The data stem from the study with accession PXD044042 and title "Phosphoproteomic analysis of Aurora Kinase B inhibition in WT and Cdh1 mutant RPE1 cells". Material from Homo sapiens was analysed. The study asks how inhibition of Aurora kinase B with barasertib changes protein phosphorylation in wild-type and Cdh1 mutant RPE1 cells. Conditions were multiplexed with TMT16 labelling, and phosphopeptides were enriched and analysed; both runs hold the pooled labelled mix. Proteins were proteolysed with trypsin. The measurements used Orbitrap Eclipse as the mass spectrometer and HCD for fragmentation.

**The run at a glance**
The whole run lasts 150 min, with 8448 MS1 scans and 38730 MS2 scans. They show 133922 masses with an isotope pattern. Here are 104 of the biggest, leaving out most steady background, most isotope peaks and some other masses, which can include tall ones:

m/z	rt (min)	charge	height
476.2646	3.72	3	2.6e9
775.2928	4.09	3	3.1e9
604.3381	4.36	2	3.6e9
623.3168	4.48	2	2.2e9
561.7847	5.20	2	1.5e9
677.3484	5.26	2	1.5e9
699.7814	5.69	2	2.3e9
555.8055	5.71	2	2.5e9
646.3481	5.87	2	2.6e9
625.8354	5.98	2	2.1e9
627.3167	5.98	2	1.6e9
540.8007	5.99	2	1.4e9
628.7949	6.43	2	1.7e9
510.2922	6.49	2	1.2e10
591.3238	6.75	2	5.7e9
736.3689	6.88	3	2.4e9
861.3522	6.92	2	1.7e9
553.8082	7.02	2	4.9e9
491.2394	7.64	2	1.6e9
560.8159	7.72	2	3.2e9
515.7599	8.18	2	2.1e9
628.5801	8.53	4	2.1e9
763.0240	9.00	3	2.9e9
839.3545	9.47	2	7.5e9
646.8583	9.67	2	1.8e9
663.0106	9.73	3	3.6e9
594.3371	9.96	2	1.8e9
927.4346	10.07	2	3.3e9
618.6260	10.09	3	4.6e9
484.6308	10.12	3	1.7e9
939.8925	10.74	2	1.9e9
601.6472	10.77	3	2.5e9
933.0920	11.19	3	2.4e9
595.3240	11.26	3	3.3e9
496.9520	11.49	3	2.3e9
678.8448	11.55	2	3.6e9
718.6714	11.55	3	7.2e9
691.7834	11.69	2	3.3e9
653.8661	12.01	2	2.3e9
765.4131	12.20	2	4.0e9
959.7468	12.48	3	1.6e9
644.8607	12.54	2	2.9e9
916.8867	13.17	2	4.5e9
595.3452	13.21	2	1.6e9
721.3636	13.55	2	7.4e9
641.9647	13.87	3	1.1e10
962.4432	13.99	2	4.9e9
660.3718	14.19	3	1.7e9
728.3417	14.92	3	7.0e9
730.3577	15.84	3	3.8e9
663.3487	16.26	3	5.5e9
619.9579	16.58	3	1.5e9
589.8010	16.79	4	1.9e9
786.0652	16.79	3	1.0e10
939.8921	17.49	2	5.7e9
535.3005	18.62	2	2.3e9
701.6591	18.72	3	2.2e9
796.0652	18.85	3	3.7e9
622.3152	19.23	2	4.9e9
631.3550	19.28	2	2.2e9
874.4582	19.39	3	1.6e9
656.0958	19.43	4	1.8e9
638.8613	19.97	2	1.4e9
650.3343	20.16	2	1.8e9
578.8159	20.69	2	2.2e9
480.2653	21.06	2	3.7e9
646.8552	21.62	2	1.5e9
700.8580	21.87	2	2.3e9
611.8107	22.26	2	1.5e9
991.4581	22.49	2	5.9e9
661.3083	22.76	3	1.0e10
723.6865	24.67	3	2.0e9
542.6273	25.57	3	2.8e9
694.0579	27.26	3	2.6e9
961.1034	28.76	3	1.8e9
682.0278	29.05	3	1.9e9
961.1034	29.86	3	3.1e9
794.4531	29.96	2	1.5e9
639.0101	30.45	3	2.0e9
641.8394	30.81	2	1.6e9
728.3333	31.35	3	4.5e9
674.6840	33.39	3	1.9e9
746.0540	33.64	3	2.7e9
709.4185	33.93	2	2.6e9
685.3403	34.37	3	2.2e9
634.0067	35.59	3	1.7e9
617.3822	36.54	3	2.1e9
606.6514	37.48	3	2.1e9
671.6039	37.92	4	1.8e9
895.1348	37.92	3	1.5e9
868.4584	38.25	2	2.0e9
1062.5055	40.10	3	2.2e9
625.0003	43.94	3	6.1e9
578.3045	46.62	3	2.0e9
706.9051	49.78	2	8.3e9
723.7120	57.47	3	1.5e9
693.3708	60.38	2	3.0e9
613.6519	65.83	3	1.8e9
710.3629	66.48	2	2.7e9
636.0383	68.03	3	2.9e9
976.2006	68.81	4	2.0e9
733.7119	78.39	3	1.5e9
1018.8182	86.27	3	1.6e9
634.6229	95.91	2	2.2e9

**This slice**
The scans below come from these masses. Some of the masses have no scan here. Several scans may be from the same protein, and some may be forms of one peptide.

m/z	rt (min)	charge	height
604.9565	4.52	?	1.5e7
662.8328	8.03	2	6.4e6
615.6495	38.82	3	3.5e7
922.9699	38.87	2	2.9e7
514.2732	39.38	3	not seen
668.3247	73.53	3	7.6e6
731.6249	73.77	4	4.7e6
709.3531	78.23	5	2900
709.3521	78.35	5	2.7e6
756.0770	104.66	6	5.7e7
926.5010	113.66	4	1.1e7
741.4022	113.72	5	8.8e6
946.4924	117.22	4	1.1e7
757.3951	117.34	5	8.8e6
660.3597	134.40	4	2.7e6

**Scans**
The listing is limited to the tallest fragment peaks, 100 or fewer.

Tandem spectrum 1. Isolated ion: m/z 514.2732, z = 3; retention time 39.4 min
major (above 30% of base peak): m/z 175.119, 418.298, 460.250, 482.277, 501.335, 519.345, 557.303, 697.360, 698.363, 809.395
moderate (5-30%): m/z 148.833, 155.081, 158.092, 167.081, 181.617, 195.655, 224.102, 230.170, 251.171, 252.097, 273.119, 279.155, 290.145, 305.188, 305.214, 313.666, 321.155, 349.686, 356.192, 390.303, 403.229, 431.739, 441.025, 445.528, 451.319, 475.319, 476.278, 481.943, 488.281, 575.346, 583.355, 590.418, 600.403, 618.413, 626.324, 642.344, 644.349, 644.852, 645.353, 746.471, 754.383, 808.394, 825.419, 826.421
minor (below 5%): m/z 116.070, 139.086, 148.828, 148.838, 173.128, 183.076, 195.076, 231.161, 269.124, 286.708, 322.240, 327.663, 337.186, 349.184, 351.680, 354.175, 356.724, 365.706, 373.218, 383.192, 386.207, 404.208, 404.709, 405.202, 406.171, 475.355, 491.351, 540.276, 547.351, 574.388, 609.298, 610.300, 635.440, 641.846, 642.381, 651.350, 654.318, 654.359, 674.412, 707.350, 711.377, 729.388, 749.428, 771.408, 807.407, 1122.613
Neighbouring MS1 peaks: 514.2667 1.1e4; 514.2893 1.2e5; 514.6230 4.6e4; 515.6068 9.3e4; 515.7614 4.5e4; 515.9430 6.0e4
Fragment annotation:
519.345 → b2
418.298 → b1
501.335 → b2-H2O
175.119 → y1
697.360 → y7-H3PO4
557.303 → y5
460.250 → y4
618.413 → b3
390.303 → a1
305.214 → intact tag
279.155 → y5^2
626.324 → y6-H3PO4
600.403 → b3-H2O
825.419 → y8-H3PO4
590.418 → a3
290.145 → y2
403.229 → y3
746.471 → b4
273.119 → y2-NH3
155.081 → int PG
313.666 → y6-H3PO4^2
158.092 → y1-NH3
383.192 → int PGLD
349.184 → y7-H3PO4^2
386.207 → y3-NH3
540.276 → y5-NH3
491.351 → a2
Rank 1: (+304.21)-ITVQAS(+79.97)PGLDR
Estimated confidence: 99%

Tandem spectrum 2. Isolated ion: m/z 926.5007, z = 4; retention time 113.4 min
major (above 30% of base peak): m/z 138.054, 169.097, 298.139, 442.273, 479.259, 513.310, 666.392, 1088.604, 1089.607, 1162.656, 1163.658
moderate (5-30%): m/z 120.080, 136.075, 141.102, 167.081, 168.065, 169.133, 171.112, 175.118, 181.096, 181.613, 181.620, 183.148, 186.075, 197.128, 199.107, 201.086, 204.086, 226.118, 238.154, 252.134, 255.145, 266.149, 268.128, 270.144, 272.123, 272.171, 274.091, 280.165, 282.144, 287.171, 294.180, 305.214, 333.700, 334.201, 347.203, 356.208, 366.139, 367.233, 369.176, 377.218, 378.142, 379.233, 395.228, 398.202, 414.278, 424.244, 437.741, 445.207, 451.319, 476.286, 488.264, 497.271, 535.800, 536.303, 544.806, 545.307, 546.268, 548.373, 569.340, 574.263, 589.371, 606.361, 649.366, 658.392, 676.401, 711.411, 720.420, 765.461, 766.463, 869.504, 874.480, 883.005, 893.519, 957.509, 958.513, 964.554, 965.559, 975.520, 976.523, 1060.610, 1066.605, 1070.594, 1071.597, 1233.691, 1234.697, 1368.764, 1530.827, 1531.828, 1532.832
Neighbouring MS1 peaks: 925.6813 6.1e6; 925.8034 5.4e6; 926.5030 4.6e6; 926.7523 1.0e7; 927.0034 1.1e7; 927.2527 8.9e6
Fragment annotation:
666.392 → y6
513.310 → b2
479.259 → b6-H2O^2
1089.607 → b7 iso1
442.273 → b1
1088.604 → b7
298.139 → int PAE
1162.656 → y11
398.202 → int PTAQ
369.176 → int PAEA
1071.597 → b7-H2O iso1
958.513 → b6-H2O iso1
957.509 → b6-H2O
272.171 → y2
569.340 → y5
765.461 → y7
1070.594 → b7-H2O
976.523 → b6 iso1
136.075 → Imm-Y
252.134 → int APT-H2O
893.519 → y8
975.520 → b6
378.142 → int PLS(+79.97)
255.145 → y2-NH3
270.144 → int APT
395.228 → int PPSL
574.263 → int PLS(+79.97)PV
333.700 → y6^2
649.366 → y6-NH3
175.118 → y1
356.208 → b4^2
294.180 → int VPP
488.264 → b6^2
965.559 → y9 iso1
282.144 → int PPS
964.554 → y9
874.480 → b5
305.214 → intact tag
536.303 → b7-H2O^2 iso1
1060.610 → a7
535.800 → b7-H2O^2
414.278 → a1
545.307 → b7^2 iso1
272.123 → int AEA
544.806 → b7^2
1530.827 → y15
1233.691 → y12
711.411 → b4
497.271 → int PTAQV
347.203 → b4-H2O^2
437.741 → b5^2
Rank 1: (+304.21)-HAPTYTIPLS(+79.97)PVLSPTLPAEAPTAQVPPSLPR
Estimated confidence: 75%
Close rivals: (+304.21)-HAPTYTIPLSPVLS(+79.97)PTLPAEAPTAQVPPSLPR (20%)
These differ only in where the modification sits.

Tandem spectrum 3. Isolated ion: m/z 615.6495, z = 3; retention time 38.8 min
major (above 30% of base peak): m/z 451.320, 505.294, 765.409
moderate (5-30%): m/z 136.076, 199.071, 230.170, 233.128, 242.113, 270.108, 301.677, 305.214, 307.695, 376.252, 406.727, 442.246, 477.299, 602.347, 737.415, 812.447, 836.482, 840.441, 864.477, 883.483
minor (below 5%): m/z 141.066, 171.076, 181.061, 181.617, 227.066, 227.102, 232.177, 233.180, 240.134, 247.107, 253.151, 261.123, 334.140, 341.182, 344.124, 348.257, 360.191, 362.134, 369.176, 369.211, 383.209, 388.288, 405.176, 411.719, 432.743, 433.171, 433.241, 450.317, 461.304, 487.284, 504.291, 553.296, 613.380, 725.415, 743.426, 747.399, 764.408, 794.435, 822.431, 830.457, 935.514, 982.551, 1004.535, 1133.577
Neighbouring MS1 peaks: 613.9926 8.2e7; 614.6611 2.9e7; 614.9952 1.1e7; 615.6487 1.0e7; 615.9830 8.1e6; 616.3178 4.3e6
Fragment annotation:
505.294 → b2
765.409 → b4
451.320 → y1
737.415 → a4
136.076 → Imm-Y
883.483 → y5-H3PO4
602.347 → b3
376.252 → b1
864.477 → b5
812.447 → y4-H3PO4
305.214 → intact tag
442.246 → y5-H3PO4^2
477.299 → a2
406.727 → y4-H3PO4^2
836.482 → a5
307.695 → y2^2
233.128 → int PY-CO
982.551 → y6-H3PO4
743.426 → y3
348.257 → a1
725.415 → y3-H2O
261.123 → int PY
1004.535 → b7-H3PO4
935.514 → b6
747.399 → b4-H2O
227.102 → int EP
1133.577 → b8-H3PO4
360.191 → int PYV
487.284 → b2-H2O
Rank 1: (+304.21)-AEPYVAS(+79.97)EYK(+304.21)
Estimated confidence: 99%

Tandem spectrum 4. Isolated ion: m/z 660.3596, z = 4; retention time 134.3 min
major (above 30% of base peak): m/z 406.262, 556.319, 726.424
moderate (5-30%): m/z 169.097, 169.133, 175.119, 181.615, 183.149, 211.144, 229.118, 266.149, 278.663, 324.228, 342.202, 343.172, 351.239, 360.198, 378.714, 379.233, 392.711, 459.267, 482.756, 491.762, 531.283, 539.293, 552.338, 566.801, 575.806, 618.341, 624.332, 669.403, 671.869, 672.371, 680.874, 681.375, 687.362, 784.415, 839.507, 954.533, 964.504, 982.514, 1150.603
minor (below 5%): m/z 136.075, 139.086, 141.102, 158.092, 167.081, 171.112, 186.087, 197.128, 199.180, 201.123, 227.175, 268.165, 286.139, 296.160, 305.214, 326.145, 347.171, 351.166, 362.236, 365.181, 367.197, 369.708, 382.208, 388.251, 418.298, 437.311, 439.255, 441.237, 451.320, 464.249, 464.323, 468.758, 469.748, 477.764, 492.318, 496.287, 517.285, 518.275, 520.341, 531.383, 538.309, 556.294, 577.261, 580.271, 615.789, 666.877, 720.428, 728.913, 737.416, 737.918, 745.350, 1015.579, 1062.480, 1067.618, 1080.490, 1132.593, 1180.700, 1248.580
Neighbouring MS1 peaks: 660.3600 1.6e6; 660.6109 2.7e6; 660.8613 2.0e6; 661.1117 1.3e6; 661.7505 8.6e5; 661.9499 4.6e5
Fragment annotation:
556.319 → y5
726.424 → y7
406.262 → b1
982.514 → b7-H3PO4
687.362 → b4-H3PO4
278.663 → y5^2
183.149 → int PL-CO
211.144 → int PL
954.533 → y9
379.233 → int PAPL
552.338 → int PLLLD
1150.603 → b9-H3PO4
360.198 → y3
839.507 → y8
539.293 → y5-NH3
784.415 → b5-H3PO4
324.228 → int PLL
169.133 → int PV-CO
459.267 → y4
175.119 → y1
669.403 → y6
229.118 → int LD
169.097 → int PA
342.202 → int LLD
618.341 → b3
266.149 → int PAP
343.172 → y3-NH3
201.123 → int LD-CO
492.318 → int PAPLL
1062.480 → b7-H2O
1067.618 → y10
197.128 → int PV
286.139 → int DLG
141.102 → int PA-CO
382.208 → int PVGQ
186.087 → int GQ
1248.580 → b9
199.180 → int LL-CO
171.112 → int LG
227.175 → int LL
1080.490 → b7
305.214 → intact tag
1180.700 → y11
464.249 → int PPTPA
296.160 → int PPT
367.197 → int PTPA
437.311 → int PLLL
268.165 → int GIP
158.092 → y1-NH3
Rank 1: (+304.21)-TPDS(+79.97)PPTPAPLLLDLGIPVGQR
Estimated confidence: 99%

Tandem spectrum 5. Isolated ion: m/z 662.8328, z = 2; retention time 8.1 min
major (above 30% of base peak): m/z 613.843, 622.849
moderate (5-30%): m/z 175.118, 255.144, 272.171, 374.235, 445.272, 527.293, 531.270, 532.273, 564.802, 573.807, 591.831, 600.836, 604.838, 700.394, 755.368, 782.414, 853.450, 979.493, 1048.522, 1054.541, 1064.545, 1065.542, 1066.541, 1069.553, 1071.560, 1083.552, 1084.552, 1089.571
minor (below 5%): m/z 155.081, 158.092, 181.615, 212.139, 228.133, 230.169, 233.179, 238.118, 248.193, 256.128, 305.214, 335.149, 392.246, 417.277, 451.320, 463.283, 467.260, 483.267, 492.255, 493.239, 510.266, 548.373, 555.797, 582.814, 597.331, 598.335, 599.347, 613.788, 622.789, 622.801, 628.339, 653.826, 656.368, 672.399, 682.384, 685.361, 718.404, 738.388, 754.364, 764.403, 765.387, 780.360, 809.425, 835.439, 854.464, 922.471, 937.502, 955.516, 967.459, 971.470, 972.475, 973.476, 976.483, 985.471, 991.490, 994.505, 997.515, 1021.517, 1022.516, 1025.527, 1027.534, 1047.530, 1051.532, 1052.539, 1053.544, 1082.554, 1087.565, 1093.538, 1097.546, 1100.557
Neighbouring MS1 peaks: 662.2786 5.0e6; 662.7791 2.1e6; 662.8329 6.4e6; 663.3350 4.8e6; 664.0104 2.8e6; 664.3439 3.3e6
Fragment annotation:
613.843 → precursor-H3PO4^2
782.414 → y8
527.293 → y5
853.450 → y9
445.272 → b2-H3PO4
255.144 → y2-NH3
272.171 → y2
700.394 → b5-H3PO4
175.118 → y1
510.266 → y5-NH3
305.214 → intact tag
256.128 → int PGT
238.118 → int PGT-H2O
955.516 → b8-H3PO4
653.826 → precursor-H2O^2
599.347 → b4-H3PO4
780.360 → b5-H2O
685.361 → y7
158.092 → y1-NH3
764.403 → y8-H2O
835.439 → y9-H2O
628.339 → y6
854.464 → b7-H3PO4
765.387 → y8-NH3
Rank 1: (+304.21)-S(+79.97)APGTPGTPR
Estimated confidence: 99%

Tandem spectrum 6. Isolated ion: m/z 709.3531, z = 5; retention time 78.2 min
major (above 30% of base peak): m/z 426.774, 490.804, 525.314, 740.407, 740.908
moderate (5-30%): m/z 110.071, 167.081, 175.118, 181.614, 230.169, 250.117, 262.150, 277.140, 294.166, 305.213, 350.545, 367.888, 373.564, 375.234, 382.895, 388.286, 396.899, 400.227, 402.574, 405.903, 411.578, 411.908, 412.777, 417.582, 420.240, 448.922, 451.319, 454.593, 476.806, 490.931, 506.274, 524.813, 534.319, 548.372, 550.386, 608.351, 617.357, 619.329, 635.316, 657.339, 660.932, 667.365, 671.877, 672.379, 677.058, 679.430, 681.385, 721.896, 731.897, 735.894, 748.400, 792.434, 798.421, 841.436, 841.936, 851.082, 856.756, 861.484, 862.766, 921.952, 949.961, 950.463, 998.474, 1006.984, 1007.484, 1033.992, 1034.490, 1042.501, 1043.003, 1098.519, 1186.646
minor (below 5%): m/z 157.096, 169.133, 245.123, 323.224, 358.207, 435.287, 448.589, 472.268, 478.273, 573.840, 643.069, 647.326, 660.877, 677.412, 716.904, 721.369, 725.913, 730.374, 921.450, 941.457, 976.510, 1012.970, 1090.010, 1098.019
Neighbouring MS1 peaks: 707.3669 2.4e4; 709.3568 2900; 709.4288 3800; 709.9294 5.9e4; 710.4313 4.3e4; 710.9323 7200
Fragment annotation:
740.908 → y12^2 iso1
525.314 → b4-H3PO4^2
740.407 → y12^2
490.804 → b3^2
426.774 → b2^2
1186.646 → y10
861.484 → y7
506.274 → y4
1007.484 → y17^2 iso1
657.339 → b6-H2O^2
635.316 → y5
950.463 → y16^2 iso1
175.118 → y1
1006.984 → y17^2
748.400 → y6
420.240 → b1
617.357 → b6-H3PO4^2
949.961 → y16^2
841.936 → y14^2 iso1
681.385 → b7-H3PO4^2
1034.490 → y18-NH3^2 iso1
841.436 → y14^2
305.213 → intact tag
110.071 → Imm-H
1042.501 → y18^2
998.474 → y17-NH3^2
1098.519 → y19-NH3^2 iso1
375.234 → y3
262.150 → y2
672.379 → y11^2 iso1
671.877 → y11^2
731.897 → y12-NH3^2
1033.992 → y18-NH3^2
294.166 → int HR
730.374 → b7^2
716.904 → b8-H3PO4^2
358.207 → y3-NH3
941.457 → y16-NH3^2
573.840 → b5-H3PO4^2
921.450 → y15^2
245.123 → y2-NH3
1098.019 → y19-NH3^2
721.369 → b7-H2O^2
976.510 → y8
Rank 1: (+304.21)-DK(+304.21)QS(+79.97)PSQANGC(+57.02)SDHRPIDILEMLSR
Estimated confidence: 90%
Close rivals: (+304.21)-DK(+304.21)QSPS(+79.97)QANGC(+57.02)SDHRPIDILEMLSR (5%)
These differ only in where the modification sits.

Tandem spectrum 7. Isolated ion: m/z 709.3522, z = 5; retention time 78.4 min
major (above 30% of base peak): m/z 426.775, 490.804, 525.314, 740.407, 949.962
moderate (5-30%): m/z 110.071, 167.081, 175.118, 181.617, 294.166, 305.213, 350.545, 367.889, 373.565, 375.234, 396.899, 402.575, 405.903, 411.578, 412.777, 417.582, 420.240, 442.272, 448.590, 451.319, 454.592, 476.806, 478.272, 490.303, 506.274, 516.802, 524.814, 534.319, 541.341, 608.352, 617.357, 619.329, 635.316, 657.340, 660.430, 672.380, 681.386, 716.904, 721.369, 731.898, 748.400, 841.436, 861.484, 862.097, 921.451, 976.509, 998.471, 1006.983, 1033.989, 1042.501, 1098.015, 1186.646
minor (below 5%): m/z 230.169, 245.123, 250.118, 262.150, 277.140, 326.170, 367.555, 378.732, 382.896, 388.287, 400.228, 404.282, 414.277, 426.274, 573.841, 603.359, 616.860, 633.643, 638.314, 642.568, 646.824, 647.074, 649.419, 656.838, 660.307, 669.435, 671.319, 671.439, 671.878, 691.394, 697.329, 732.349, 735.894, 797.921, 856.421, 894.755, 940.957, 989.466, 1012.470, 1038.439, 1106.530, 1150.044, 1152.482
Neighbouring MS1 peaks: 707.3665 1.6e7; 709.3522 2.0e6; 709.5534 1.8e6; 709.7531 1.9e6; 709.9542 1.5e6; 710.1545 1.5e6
Same precursor as scan 6 and at about the same time. Shared peaks include that scan's y10, y11^2, y12^2, y14^2, y15^2, y16^2, y17^2 and y18^2.
Fragment annotation:
740.407 → y12^2
525.314 → b4-H3PO4^2
490.804 → b3^2
426.775 → b2^2
949.962 → y16^2
1186.646 → y10
1006.983 → y17^2
861.484 → y7
1042.501 → y18^2
635.316 → y5
657.340 → b6-H2O^2
506.274 → y4
841.436 → y14^2
748.400 → y6
617.357 → b6-H3PO4^2
420.240 → b1
681.386 → b7-H3PO4^2
1033.989 → y18-NH3^2
175.118 → y1
998.471 → y17-NH3^2
921.451 → y15^2
375.234 → y3
716.904 → b8-H3PO4^2
1098.015 → y19-NH3^2
305.213 → intact tag
672.380 → y11^2 iso1
294.166 → int HR
110.071 → Imm-H
731.898 → y12-NH3^2
976.509 → y8
721.369 → b7-H2O^2
1106.530 → y19^2
262.150 → y2
671.878 → y11^2
797.921 → y13^2
573.841 → b5-H3PO4^2
245.123 → y2-NH3
633.643 → y16^3
856.421 → b17^3
326.170 → int PID
1150.044 → y20^2
894.755 → b18^3
940.957 → y16-H2O^2
Rank 1: (+304.21)-DK(+304.21)QS(+79.97)PSQANGC(+57.02)SDHRPIDILEMLSR
Estimated confidence: 95%

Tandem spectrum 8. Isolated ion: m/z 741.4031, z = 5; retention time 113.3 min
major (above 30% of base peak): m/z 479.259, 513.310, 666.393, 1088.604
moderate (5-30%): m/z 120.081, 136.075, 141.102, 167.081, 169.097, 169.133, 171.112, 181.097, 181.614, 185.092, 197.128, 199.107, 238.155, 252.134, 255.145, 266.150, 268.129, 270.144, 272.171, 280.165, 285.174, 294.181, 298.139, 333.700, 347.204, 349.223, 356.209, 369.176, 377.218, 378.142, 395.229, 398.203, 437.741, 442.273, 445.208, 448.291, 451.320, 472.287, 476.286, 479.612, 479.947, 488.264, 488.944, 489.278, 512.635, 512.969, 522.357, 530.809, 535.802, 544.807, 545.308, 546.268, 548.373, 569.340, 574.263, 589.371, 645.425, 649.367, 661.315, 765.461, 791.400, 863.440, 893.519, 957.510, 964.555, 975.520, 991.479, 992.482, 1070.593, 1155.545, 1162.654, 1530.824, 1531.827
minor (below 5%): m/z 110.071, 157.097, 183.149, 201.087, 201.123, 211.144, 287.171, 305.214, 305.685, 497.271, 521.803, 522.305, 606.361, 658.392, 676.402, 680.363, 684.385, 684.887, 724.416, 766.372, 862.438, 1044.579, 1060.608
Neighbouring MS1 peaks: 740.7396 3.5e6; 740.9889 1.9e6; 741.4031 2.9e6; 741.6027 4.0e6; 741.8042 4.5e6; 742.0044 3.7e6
Fragment annotation:
666.393 → y6
479.259 → b6-H2O^2
513.310 → b2
1088.604 → b7
333.700 → y6^2
136.075 → Imm-Y
442.273 → b1
569.340 → y5
298.139 → int PAE
1162.654 → y11
181.097 → int PT-H2O
488.264 → b6^2
535.802 → b7-H2O^2
1070.593 → b7-H2O
369.176 → int PAEA
398.203 → int PTAQ
169.097 → int AP
765.461 → y7
199.107 → int PT
957.510 → b6-H2O
169.133 → int PV-CO
356.209 → b4^2
171.112 → int PT-CO
272.171 → y2
649.367 → y6-NH3
893.519 → y8
545.308 → b7^2 iso1
975.520 → b6
544.807 → b7^2
1531.827 → y15 iso1
347.204 → b4-H2O^2
378.142 → int PLS(+79.97)
1530.824 → y15
252.134 → int APT-H2O
285.174 → y5^2
167.081 → int SP-H2O
437.741 → b5^2
472.287 → y4
255.145 → y2-NH3
395.229 → int PPSL
141.102 → int AP-CO
574.263 → int PLS(+79.97)PV
294.181 → int VPP
964.555 → y9
270.144 → int APT
185.092 → int SP
197.128 → int PV
684.887 → b10-H3PO4^2 iso1
497.271 → int PTAQV
201.087 → int AE
183.149 → int IP-CO
684.385 → b10-H3PO4^2
1060.608 → a7
211.144 → int IP
110.071 → Imm-H
305.214 → intact tag
157.097 → int SP-CO
201.123 → int LS
305.685 → b3^2
Rank 1: (+304.21)-HAPTYTIPLS(+79.97)PVLSPTLPAEAPTAQVPPSLPR
Estimated confidence: 95%

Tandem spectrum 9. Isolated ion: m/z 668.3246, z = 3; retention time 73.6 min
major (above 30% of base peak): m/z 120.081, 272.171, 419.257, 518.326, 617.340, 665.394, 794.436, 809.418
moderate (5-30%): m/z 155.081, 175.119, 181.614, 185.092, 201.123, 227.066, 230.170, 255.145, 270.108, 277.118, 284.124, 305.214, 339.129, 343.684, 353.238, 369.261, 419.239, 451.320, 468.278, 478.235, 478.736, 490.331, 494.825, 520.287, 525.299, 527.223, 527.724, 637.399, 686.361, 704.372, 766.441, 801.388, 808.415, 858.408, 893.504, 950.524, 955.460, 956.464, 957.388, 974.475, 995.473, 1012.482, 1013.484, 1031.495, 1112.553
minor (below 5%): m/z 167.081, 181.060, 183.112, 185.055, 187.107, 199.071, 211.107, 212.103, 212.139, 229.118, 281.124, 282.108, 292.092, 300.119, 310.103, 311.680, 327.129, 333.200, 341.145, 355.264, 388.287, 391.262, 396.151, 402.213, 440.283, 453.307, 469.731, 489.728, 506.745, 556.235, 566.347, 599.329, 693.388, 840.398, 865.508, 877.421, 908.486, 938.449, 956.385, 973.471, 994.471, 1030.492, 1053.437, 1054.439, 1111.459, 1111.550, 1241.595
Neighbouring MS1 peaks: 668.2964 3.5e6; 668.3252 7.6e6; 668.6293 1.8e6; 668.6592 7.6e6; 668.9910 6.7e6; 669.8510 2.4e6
Fragment annotation:
518.326 → b2
794.436 → b4
120.081 → Imm-F
419.257 → b1
617.340 → y5
665.394 → b3
272.171 → y2
956.464 → y9-H3PO4 iso1
858.408 → y8-H3PO4
955.460 → y9-H3PO4
490.331 → a2
1013.484 → y10-H3PO4 iso1
478.736 → y9-H3PO4^2 iso1
1012.482 → y10-H3PO4
478.235 → y9-H3PO4^2
686.361 → y6-H3PO4
766.441 → a4
255.145 → y2-NH3
801.388 → y7-H3PO4
305.214 → intact tag
175.119 → y1
155.081 → int GP
270.108 → int PGD
893.504 → b5
277.118 → int FE
637.399 → a3
950.524 → b6
527.724 → y9^2 iso1
419.239 → y3
527.223 → y9^2
201.123 → int EV-CO
343.684 → y6-H3PO4^2
520.287 → y4
957.388 → y8 iso1
599.329 → y5-H2O
956.385 → y8
391.262 → a1
506.745 → y10-H3PO4^2
212.103 → int GPG
1054.439 → y9 iso1
1111.550 → y11-H3PO4
327.129 → int GPGD
1053.437 → y9
402.213 → y3-NH3
229.118 → int EV
211.107 → int EV-H2O
865.508 → a5
Rank 1: (+304.21)-NVFEVGPGDS(+79.97)PTFPR
Estimated confidence: 99%

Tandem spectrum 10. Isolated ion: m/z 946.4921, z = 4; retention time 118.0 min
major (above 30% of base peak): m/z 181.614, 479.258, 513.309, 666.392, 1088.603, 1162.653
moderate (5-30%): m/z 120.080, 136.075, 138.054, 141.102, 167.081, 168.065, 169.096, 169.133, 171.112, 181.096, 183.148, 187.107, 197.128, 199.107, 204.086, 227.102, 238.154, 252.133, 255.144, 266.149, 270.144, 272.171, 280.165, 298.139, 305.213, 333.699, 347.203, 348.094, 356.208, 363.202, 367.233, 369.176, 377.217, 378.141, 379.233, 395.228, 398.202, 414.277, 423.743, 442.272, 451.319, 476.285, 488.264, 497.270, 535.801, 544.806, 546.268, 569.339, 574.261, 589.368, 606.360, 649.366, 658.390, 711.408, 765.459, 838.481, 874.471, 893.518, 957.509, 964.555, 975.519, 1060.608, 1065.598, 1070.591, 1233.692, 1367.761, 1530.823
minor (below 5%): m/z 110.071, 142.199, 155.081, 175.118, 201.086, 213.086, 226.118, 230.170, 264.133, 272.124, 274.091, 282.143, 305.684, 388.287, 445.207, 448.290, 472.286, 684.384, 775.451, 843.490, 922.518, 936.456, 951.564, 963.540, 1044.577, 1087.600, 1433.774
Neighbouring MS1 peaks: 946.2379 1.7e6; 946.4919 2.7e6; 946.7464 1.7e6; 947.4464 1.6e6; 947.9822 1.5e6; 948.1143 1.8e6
Compared with scan 8, this peptide measures about 79.96 Da heavier. The peaks in common include scan 8's y5, y6, y6^2, y7, y8, y9, y11 and y15.
Fragment annotation:
666.392 → y6
479.258 → b6-H2O^2
1162.653 → y11
513.309 → b2
1088.603 → b7
442.272 → b1
298.139 → int PAE
569.339 → y5
1530.823 → y15
765.459 → y7
1070.591 → b7-H2O
957.509 → b6-H2O
975.519 → b6
369.176 → int PAEA
169.096 → int AP
398.202 → int PTAQ
893.518 → y8
649.366 → y6-NH3
199.107 → int PT
333.699 → y6^2
181.096 → int PT-H2O
141.102 → int AP-CO
136.075 → Imm-Y
1233.692 → y12
255.144 → y2-NH3
535.801 → b7-H2O^2
395.228 → int PPSL
347.203 → b4-H2O^2
574.261 → int PLS(+79.97)PV
1367.761 → b10-H3PO4
356.208 → b4^2
964.555 → y9
252.133 → int APT-H2O
1060.608 → a7
169.133 → int PV-CO
171.112 → int PT-CO
272.171 → y2
305.213 → intact tag
711.408 → b4
874.471 → b5
1065.598 → y10
378.141 → int PLS(+79.97)
497.270 → int PTAQV
270.144 → int APT
488.264 → b6^2
414.277 → a1
197.128 → int PV
544.806 → b7^2
110.071 → Imm-H
282.143 → int PPS
201.086 → int AE
175.118 → y1
472.286 → y4
684.384 → b10-H3PO4^2
305.684 → b3^2
272.124 → int AEA
1433.774 → y14
264.133 → int PPS-H2O
Rank 1: (+304.21)-HAPTYTIPLS(+79.97)PVLS(+79.97)PTLPAEAPTAQVPPSLPR
Estimated confidence: 90%
Close rivals: (+304.21)-HAPTYTIPLS(+79.97)PVLSPT(+79.97)LPAEAPTAQVPPSLPR (10%)
These differ only in where the modification sits.

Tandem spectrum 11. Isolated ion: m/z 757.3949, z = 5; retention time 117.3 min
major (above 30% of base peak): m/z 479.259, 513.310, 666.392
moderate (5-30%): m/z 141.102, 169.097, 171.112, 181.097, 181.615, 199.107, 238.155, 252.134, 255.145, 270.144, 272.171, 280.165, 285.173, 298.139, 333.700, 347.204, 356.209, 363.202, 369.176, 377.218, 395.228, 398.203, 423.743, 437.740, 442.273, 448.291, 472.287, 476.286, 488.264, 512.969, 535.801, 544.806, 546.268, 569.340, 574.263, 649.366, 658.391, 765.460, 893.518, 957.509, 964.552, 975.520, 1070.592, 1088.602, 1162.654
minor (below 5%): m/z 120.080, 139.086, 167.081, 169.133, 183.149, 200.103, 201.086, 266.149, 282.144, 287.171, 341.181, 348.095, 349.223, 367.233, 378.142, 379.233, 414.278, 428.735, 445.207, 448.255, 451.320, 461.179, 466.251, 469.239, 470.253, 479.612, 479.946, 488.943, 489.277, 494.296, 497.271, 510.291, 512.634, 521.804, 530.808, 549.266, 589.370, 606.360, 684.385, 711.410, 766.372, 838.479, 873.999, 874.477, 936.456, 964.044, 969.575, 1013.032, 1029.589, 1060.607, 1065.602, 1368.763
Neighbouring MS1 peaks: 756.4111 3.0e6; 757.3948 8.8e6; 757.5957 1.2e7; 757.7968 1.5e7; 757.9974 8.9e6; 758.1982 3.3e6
Same neutral mass as scan 10, in a different charge state. The peaks in common include scan 10's y5, y6, y6^2, y7, y8, y9, y10 and y11.
Fragment annotation:
666.392 → y6
479.259 → b6-H2O^2
513.310 → b2
1088.602 → b7
333.700 → y6^2
569.340 → y5
298.139 → int PAE
442.273 → b1
369.176 → int PAEA
169.097 → int AP
398.203 → int PTAQ
181.097 → int PT-H2O
535.801 → b7-H2O^2
765.460 → y7
488.264 → b6^2
1162.654 → y11
1070.592 → b7-H2O
893.518 → y8
975.520 → b6
252.134 → int APT-H2O
957.509 → b6-H2O
199.107 → int PT
356.209 → b4^2
544.806 → b7^2
347.204 → b4-H2O^2
171.112 → int PT-CO
285.173 → y5^2
395.228 → int PPSL
649.366 → y6-NH3
270.144 → int APT
141.102 → int AP-CO
255.145 → y2-NH3
574.263 → int PLS(+79.97)PV
272.171 → y2
437.740 → b5^2
472.287 → y4
964.552 → y9
378.142 → int PLS(+79.97)
874.477 → b5
428.735 → b5-H2O^2
201.086 → int AE
414.278 → a1
1060.607 → a7
711.410 → b4
282.144 → int PPS
497.271 → int PTAQV
200.103 → int AQ
684.385 → b10-H3PO4^2
341.181 → int APTA
1065.602 → y10
Rank 1: (+304.21)-HAPTYTIPLS(+79.97)PVLS(+79.97)PTLPAEAPTAQVPPSLPR
Estimated confidence: 85%
Close rivals: (+304.21)-HAPTYTIPLS(+79.97)PVLSPT(+79.97)LPAEAPTAQVPPSLPR (15%)
These differ only in where the modification sits.

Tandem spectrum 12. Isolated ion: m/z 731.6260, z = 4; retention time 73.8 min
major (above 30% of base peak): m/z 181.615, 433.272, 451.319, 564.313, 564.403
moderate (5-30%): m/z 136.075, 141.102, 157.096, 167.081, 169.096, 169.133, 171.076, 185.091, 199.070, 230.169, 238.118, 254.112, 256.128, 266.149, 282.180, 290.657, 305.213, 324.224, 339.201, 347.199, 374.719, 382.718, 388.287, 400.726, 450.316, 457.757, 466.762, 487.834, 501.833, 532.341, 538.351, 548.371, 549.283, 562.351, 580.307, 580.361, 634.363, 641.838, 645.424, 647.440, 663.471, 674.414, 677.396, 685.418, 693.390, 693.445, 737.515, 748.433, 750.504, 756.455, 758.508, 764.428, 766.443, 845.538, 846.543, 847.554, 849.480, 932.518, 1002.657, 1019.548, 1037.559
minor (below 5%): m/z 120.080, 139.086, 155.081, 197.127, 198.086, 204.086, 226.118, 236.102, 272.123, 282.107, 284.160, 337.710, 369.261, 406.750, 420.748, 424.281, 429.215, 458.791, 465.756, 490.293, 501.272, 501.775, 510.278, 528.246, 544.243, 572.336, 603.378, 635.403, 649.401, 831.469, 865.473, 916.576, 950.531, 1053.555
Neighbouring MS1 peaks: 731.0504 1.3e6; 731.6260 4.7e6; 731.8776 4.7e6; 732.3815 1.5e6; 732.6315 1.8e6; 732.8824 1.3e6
Fragment annotation:
451.319 → y1
564.403 → y2
564.313 → b2
433.272 → b1
677.396 → b3
748.433 → b4
305.213 → intact tag
847.554 → y5
663.471 → y3
282.180 → int PAL
256.128 → int SPA
750.504 → y4
238.118 → int SPA-H2O
849.480 → b5
254.112 → int SPS-H2O
1019.548 → b7-H2O
266.149 → int PSV-H2O
1037.559 → b7
932.518 → b6-H2O
424.281 → y5^2
458.791 → y6-H2O^2
272.123 → int SPS
649.401 → a3
831.469 → b5-H2O
916.576 → y6-H2O
284.160 → int PSV
950.531 → b6
544.243 → int PALM(+15.99)N(+0.98)
429.215 → int PALM(+15.99)
Rank 1: (+304.21)-QMLATTSPALM(+15.99)N(+0.98)GS(+79.97)GQSPSVLK(+304.21)
Estimated confidence: 45%
Close rivals: (+304.21)-QMLATTSPALM(+15.99)NGSGQS(+79.97)PSVLK(+304.21) picked at isotope +1 (35%); none of these (20%)

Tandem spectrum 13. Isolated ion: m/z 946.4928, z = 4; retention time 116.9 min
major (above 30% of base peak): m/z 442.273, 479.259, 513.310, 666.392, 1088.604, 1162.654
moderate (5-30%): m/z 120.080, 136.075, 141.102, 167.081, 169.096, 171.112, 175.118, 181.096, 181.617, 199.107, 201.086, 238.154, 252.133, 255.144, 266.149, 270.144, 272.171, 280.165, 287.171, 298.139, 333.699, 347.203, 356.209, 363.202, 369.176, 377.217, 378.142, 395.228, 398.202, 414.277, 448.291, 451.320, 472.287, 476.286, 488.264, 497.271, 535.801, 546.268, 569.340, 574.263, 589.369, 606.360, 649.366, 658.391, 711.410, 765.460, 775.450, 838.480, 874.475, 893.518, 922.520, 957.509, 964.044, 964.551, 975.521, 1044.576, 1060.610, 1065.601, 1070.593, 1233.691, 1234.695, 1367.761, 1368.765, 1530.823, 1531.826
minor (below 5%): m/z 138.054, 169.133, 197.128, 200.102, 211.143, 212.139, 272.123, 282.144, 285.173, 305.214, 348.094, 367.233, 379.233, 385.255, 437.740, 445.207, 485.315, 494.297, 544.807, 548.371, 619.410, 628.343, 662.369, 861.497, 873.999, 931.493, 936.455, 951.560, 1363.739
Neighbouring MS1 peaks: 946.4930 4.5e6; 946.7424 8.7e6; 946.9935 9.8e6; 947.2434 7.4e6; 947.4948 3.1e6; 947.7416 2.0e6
Same precursor as scan 10. Shared peaks include scan 10's y6^2, y7, y8, y9, y10, y11, y12 and y15.
Fragment annotation:
666.392 → y6
513.310 → b2
479.259 → b6-H2O^2
1088.604 → b7
1162.654 → y11
442.273 → b1
298.139 → int PAE
169.096 → int AP
369.176 → int PAEA
765.460 → y7
1070.593 → b7-H2O
398.202 → int PTAQ
181.096 → int PT-H2O
957.509 → b6-H2O
333.699 → y6^2
569.340 → y5
1531.826 → y15 iso1
141.102 → int AP-CO
395.228 → int PPSL
975.521 → b6
964.551 → y9
649.366 → y6-NH3
1234.695 → y12 iso1
893.518 → y8
199.107 → int PT
252.133 → int APT-H2O
488.264 → b6^2
272.171 → y2
574.263 → int PLS(+79.97)PV
1233.691 → y12
1368.765 → b10-H3PO4 iso1
255.144 → y2-NH3
874.475 → b5
1530.823 → y15
171.112 → int PT-CO
270.144 → int APT
347.203 → b4-H2O^2
356.209 → b4^2
378.142 → int PLS(+79.97)
1060.610 → a7
136.075 → Imm-Y
1065.601 → y10
201.086 → int AE
535.801 → b7-H2O^2
472.287 → y4
414.277 → a1
1367.761 → b10-H3PO4
175.118 → y1
497.271 → int PTAQV
711.410 → b4
437.740 → b5^2
485.315 → a2
282.144 → int PPS
544.807 → b7^2
285.173 → y5^2
272.123 → int AEA
197.128 → int PV
385.255 → y3
200.102 → int AQ
305.214 → intact tag
169.133 → int PV-CO
211.143 → int IP
Rank 1: (+304.21)-HAPTYTIPLS(+79.97)PVLS(+79.97)PTLPAEAPTAQVPPSLPR
Estimated confidence: 70%
Close rivals: (+304.21)-HAPTYTIPLS(+79.97)PVLSPT(+79.97)LPAEAPTAQVPPSLPR (20%); (+304.21)-HAPTYTIPLSPVLS(+79.97)PT(+79.97)LPAEAPTAQVPPSLPR (5%)
These differ only in where the modification sits.

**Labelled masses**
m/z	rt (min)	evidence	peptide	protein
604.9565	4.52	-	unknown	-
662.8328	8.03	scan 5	(+304.21)-S(+79.97)APGTPGTPR	MAP3K11
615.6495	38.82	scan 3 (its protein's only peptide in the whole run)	(+304.21)-AEPYVAS(+79.97)EYK(+304.21)	DOCK9 (rests on one peptide)
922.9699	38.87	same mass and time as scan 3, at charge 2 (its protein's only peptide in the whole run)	(+304.21)-AEPYVAS(+79.97)EYK(+304.21)	DOCK9 (rests on one peptide)
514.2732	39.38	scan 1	(+304.21)-ITVQAS(+79.97)PGLDR	MAP3K11
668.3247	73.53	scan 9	(+304.21)-NVFEVGPGDS(+79.97)PTFPR	MAP3K11
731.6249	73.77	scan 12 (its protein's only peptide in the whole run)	(+304.21)-QMLATTSPALM(+15.99)N(+0.98)GS(+79.97)GQSPSVLK(+304.21) (only a guess)	DOCK9, if the peptide is right (rests on one peptide)
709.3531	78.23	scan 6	(+304.21)-DK(+304.21)QS(+79.97)PSQANGC(+57.02)SDHRPIDILEMLSR (site uncertain)	DCP1A
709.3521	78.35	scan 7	(+304.21)-DK(+304.21)QS(+79.97)PSQANGC(+57.02)SDHRPIDILEMLSR	DCP1A
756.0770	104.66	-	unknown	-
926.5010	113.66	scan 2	(+304.21)-HAPTYTIPLS(+79.97)PVLSPTLPAEAPTAQVPPSLPR (site uncertain)	DCP1A
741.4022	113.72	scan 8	(+304.21)-HAPTYTIPLS(+79.97)PVLSPTLPAEAPTAQVPPSLPR	DCP1A
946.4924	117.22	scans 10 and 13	(+304.21)-HAPTYTIPLS(+79.97)PVLS(+79.97)PTLPAEAPTAQVPPSLPR (site uncertain)	DCP1A
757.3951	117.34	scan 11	(+304.21)-HAPTYTIPLS(+79.97)PVLS(+79.97)PTLPAEAPTAQVPPSLPR (site uncertain)	DCP1A
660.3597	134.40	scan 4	(+304.21)-TPDS(+79.97)PPTPAPLLLDLGIPVGQR	MAP3K11

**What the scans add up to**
- Scans 1, 4, 5 and 9: 4 peptides of Mitogen-activated protein kinase kinase kinase 11 (MAP3K11, Q16584). These scans cover residues 502-512, 515-529, 702-723 and 748-757 of its 847 residues.
- Scans 2, 6, 7, 8, 10, 11 and 13: 2 peptides of mRNA-decapping enzyme 1A (DCP1A, Q9NPI6). These scans cover residues 139-163 and 306-337 of its 582 residues.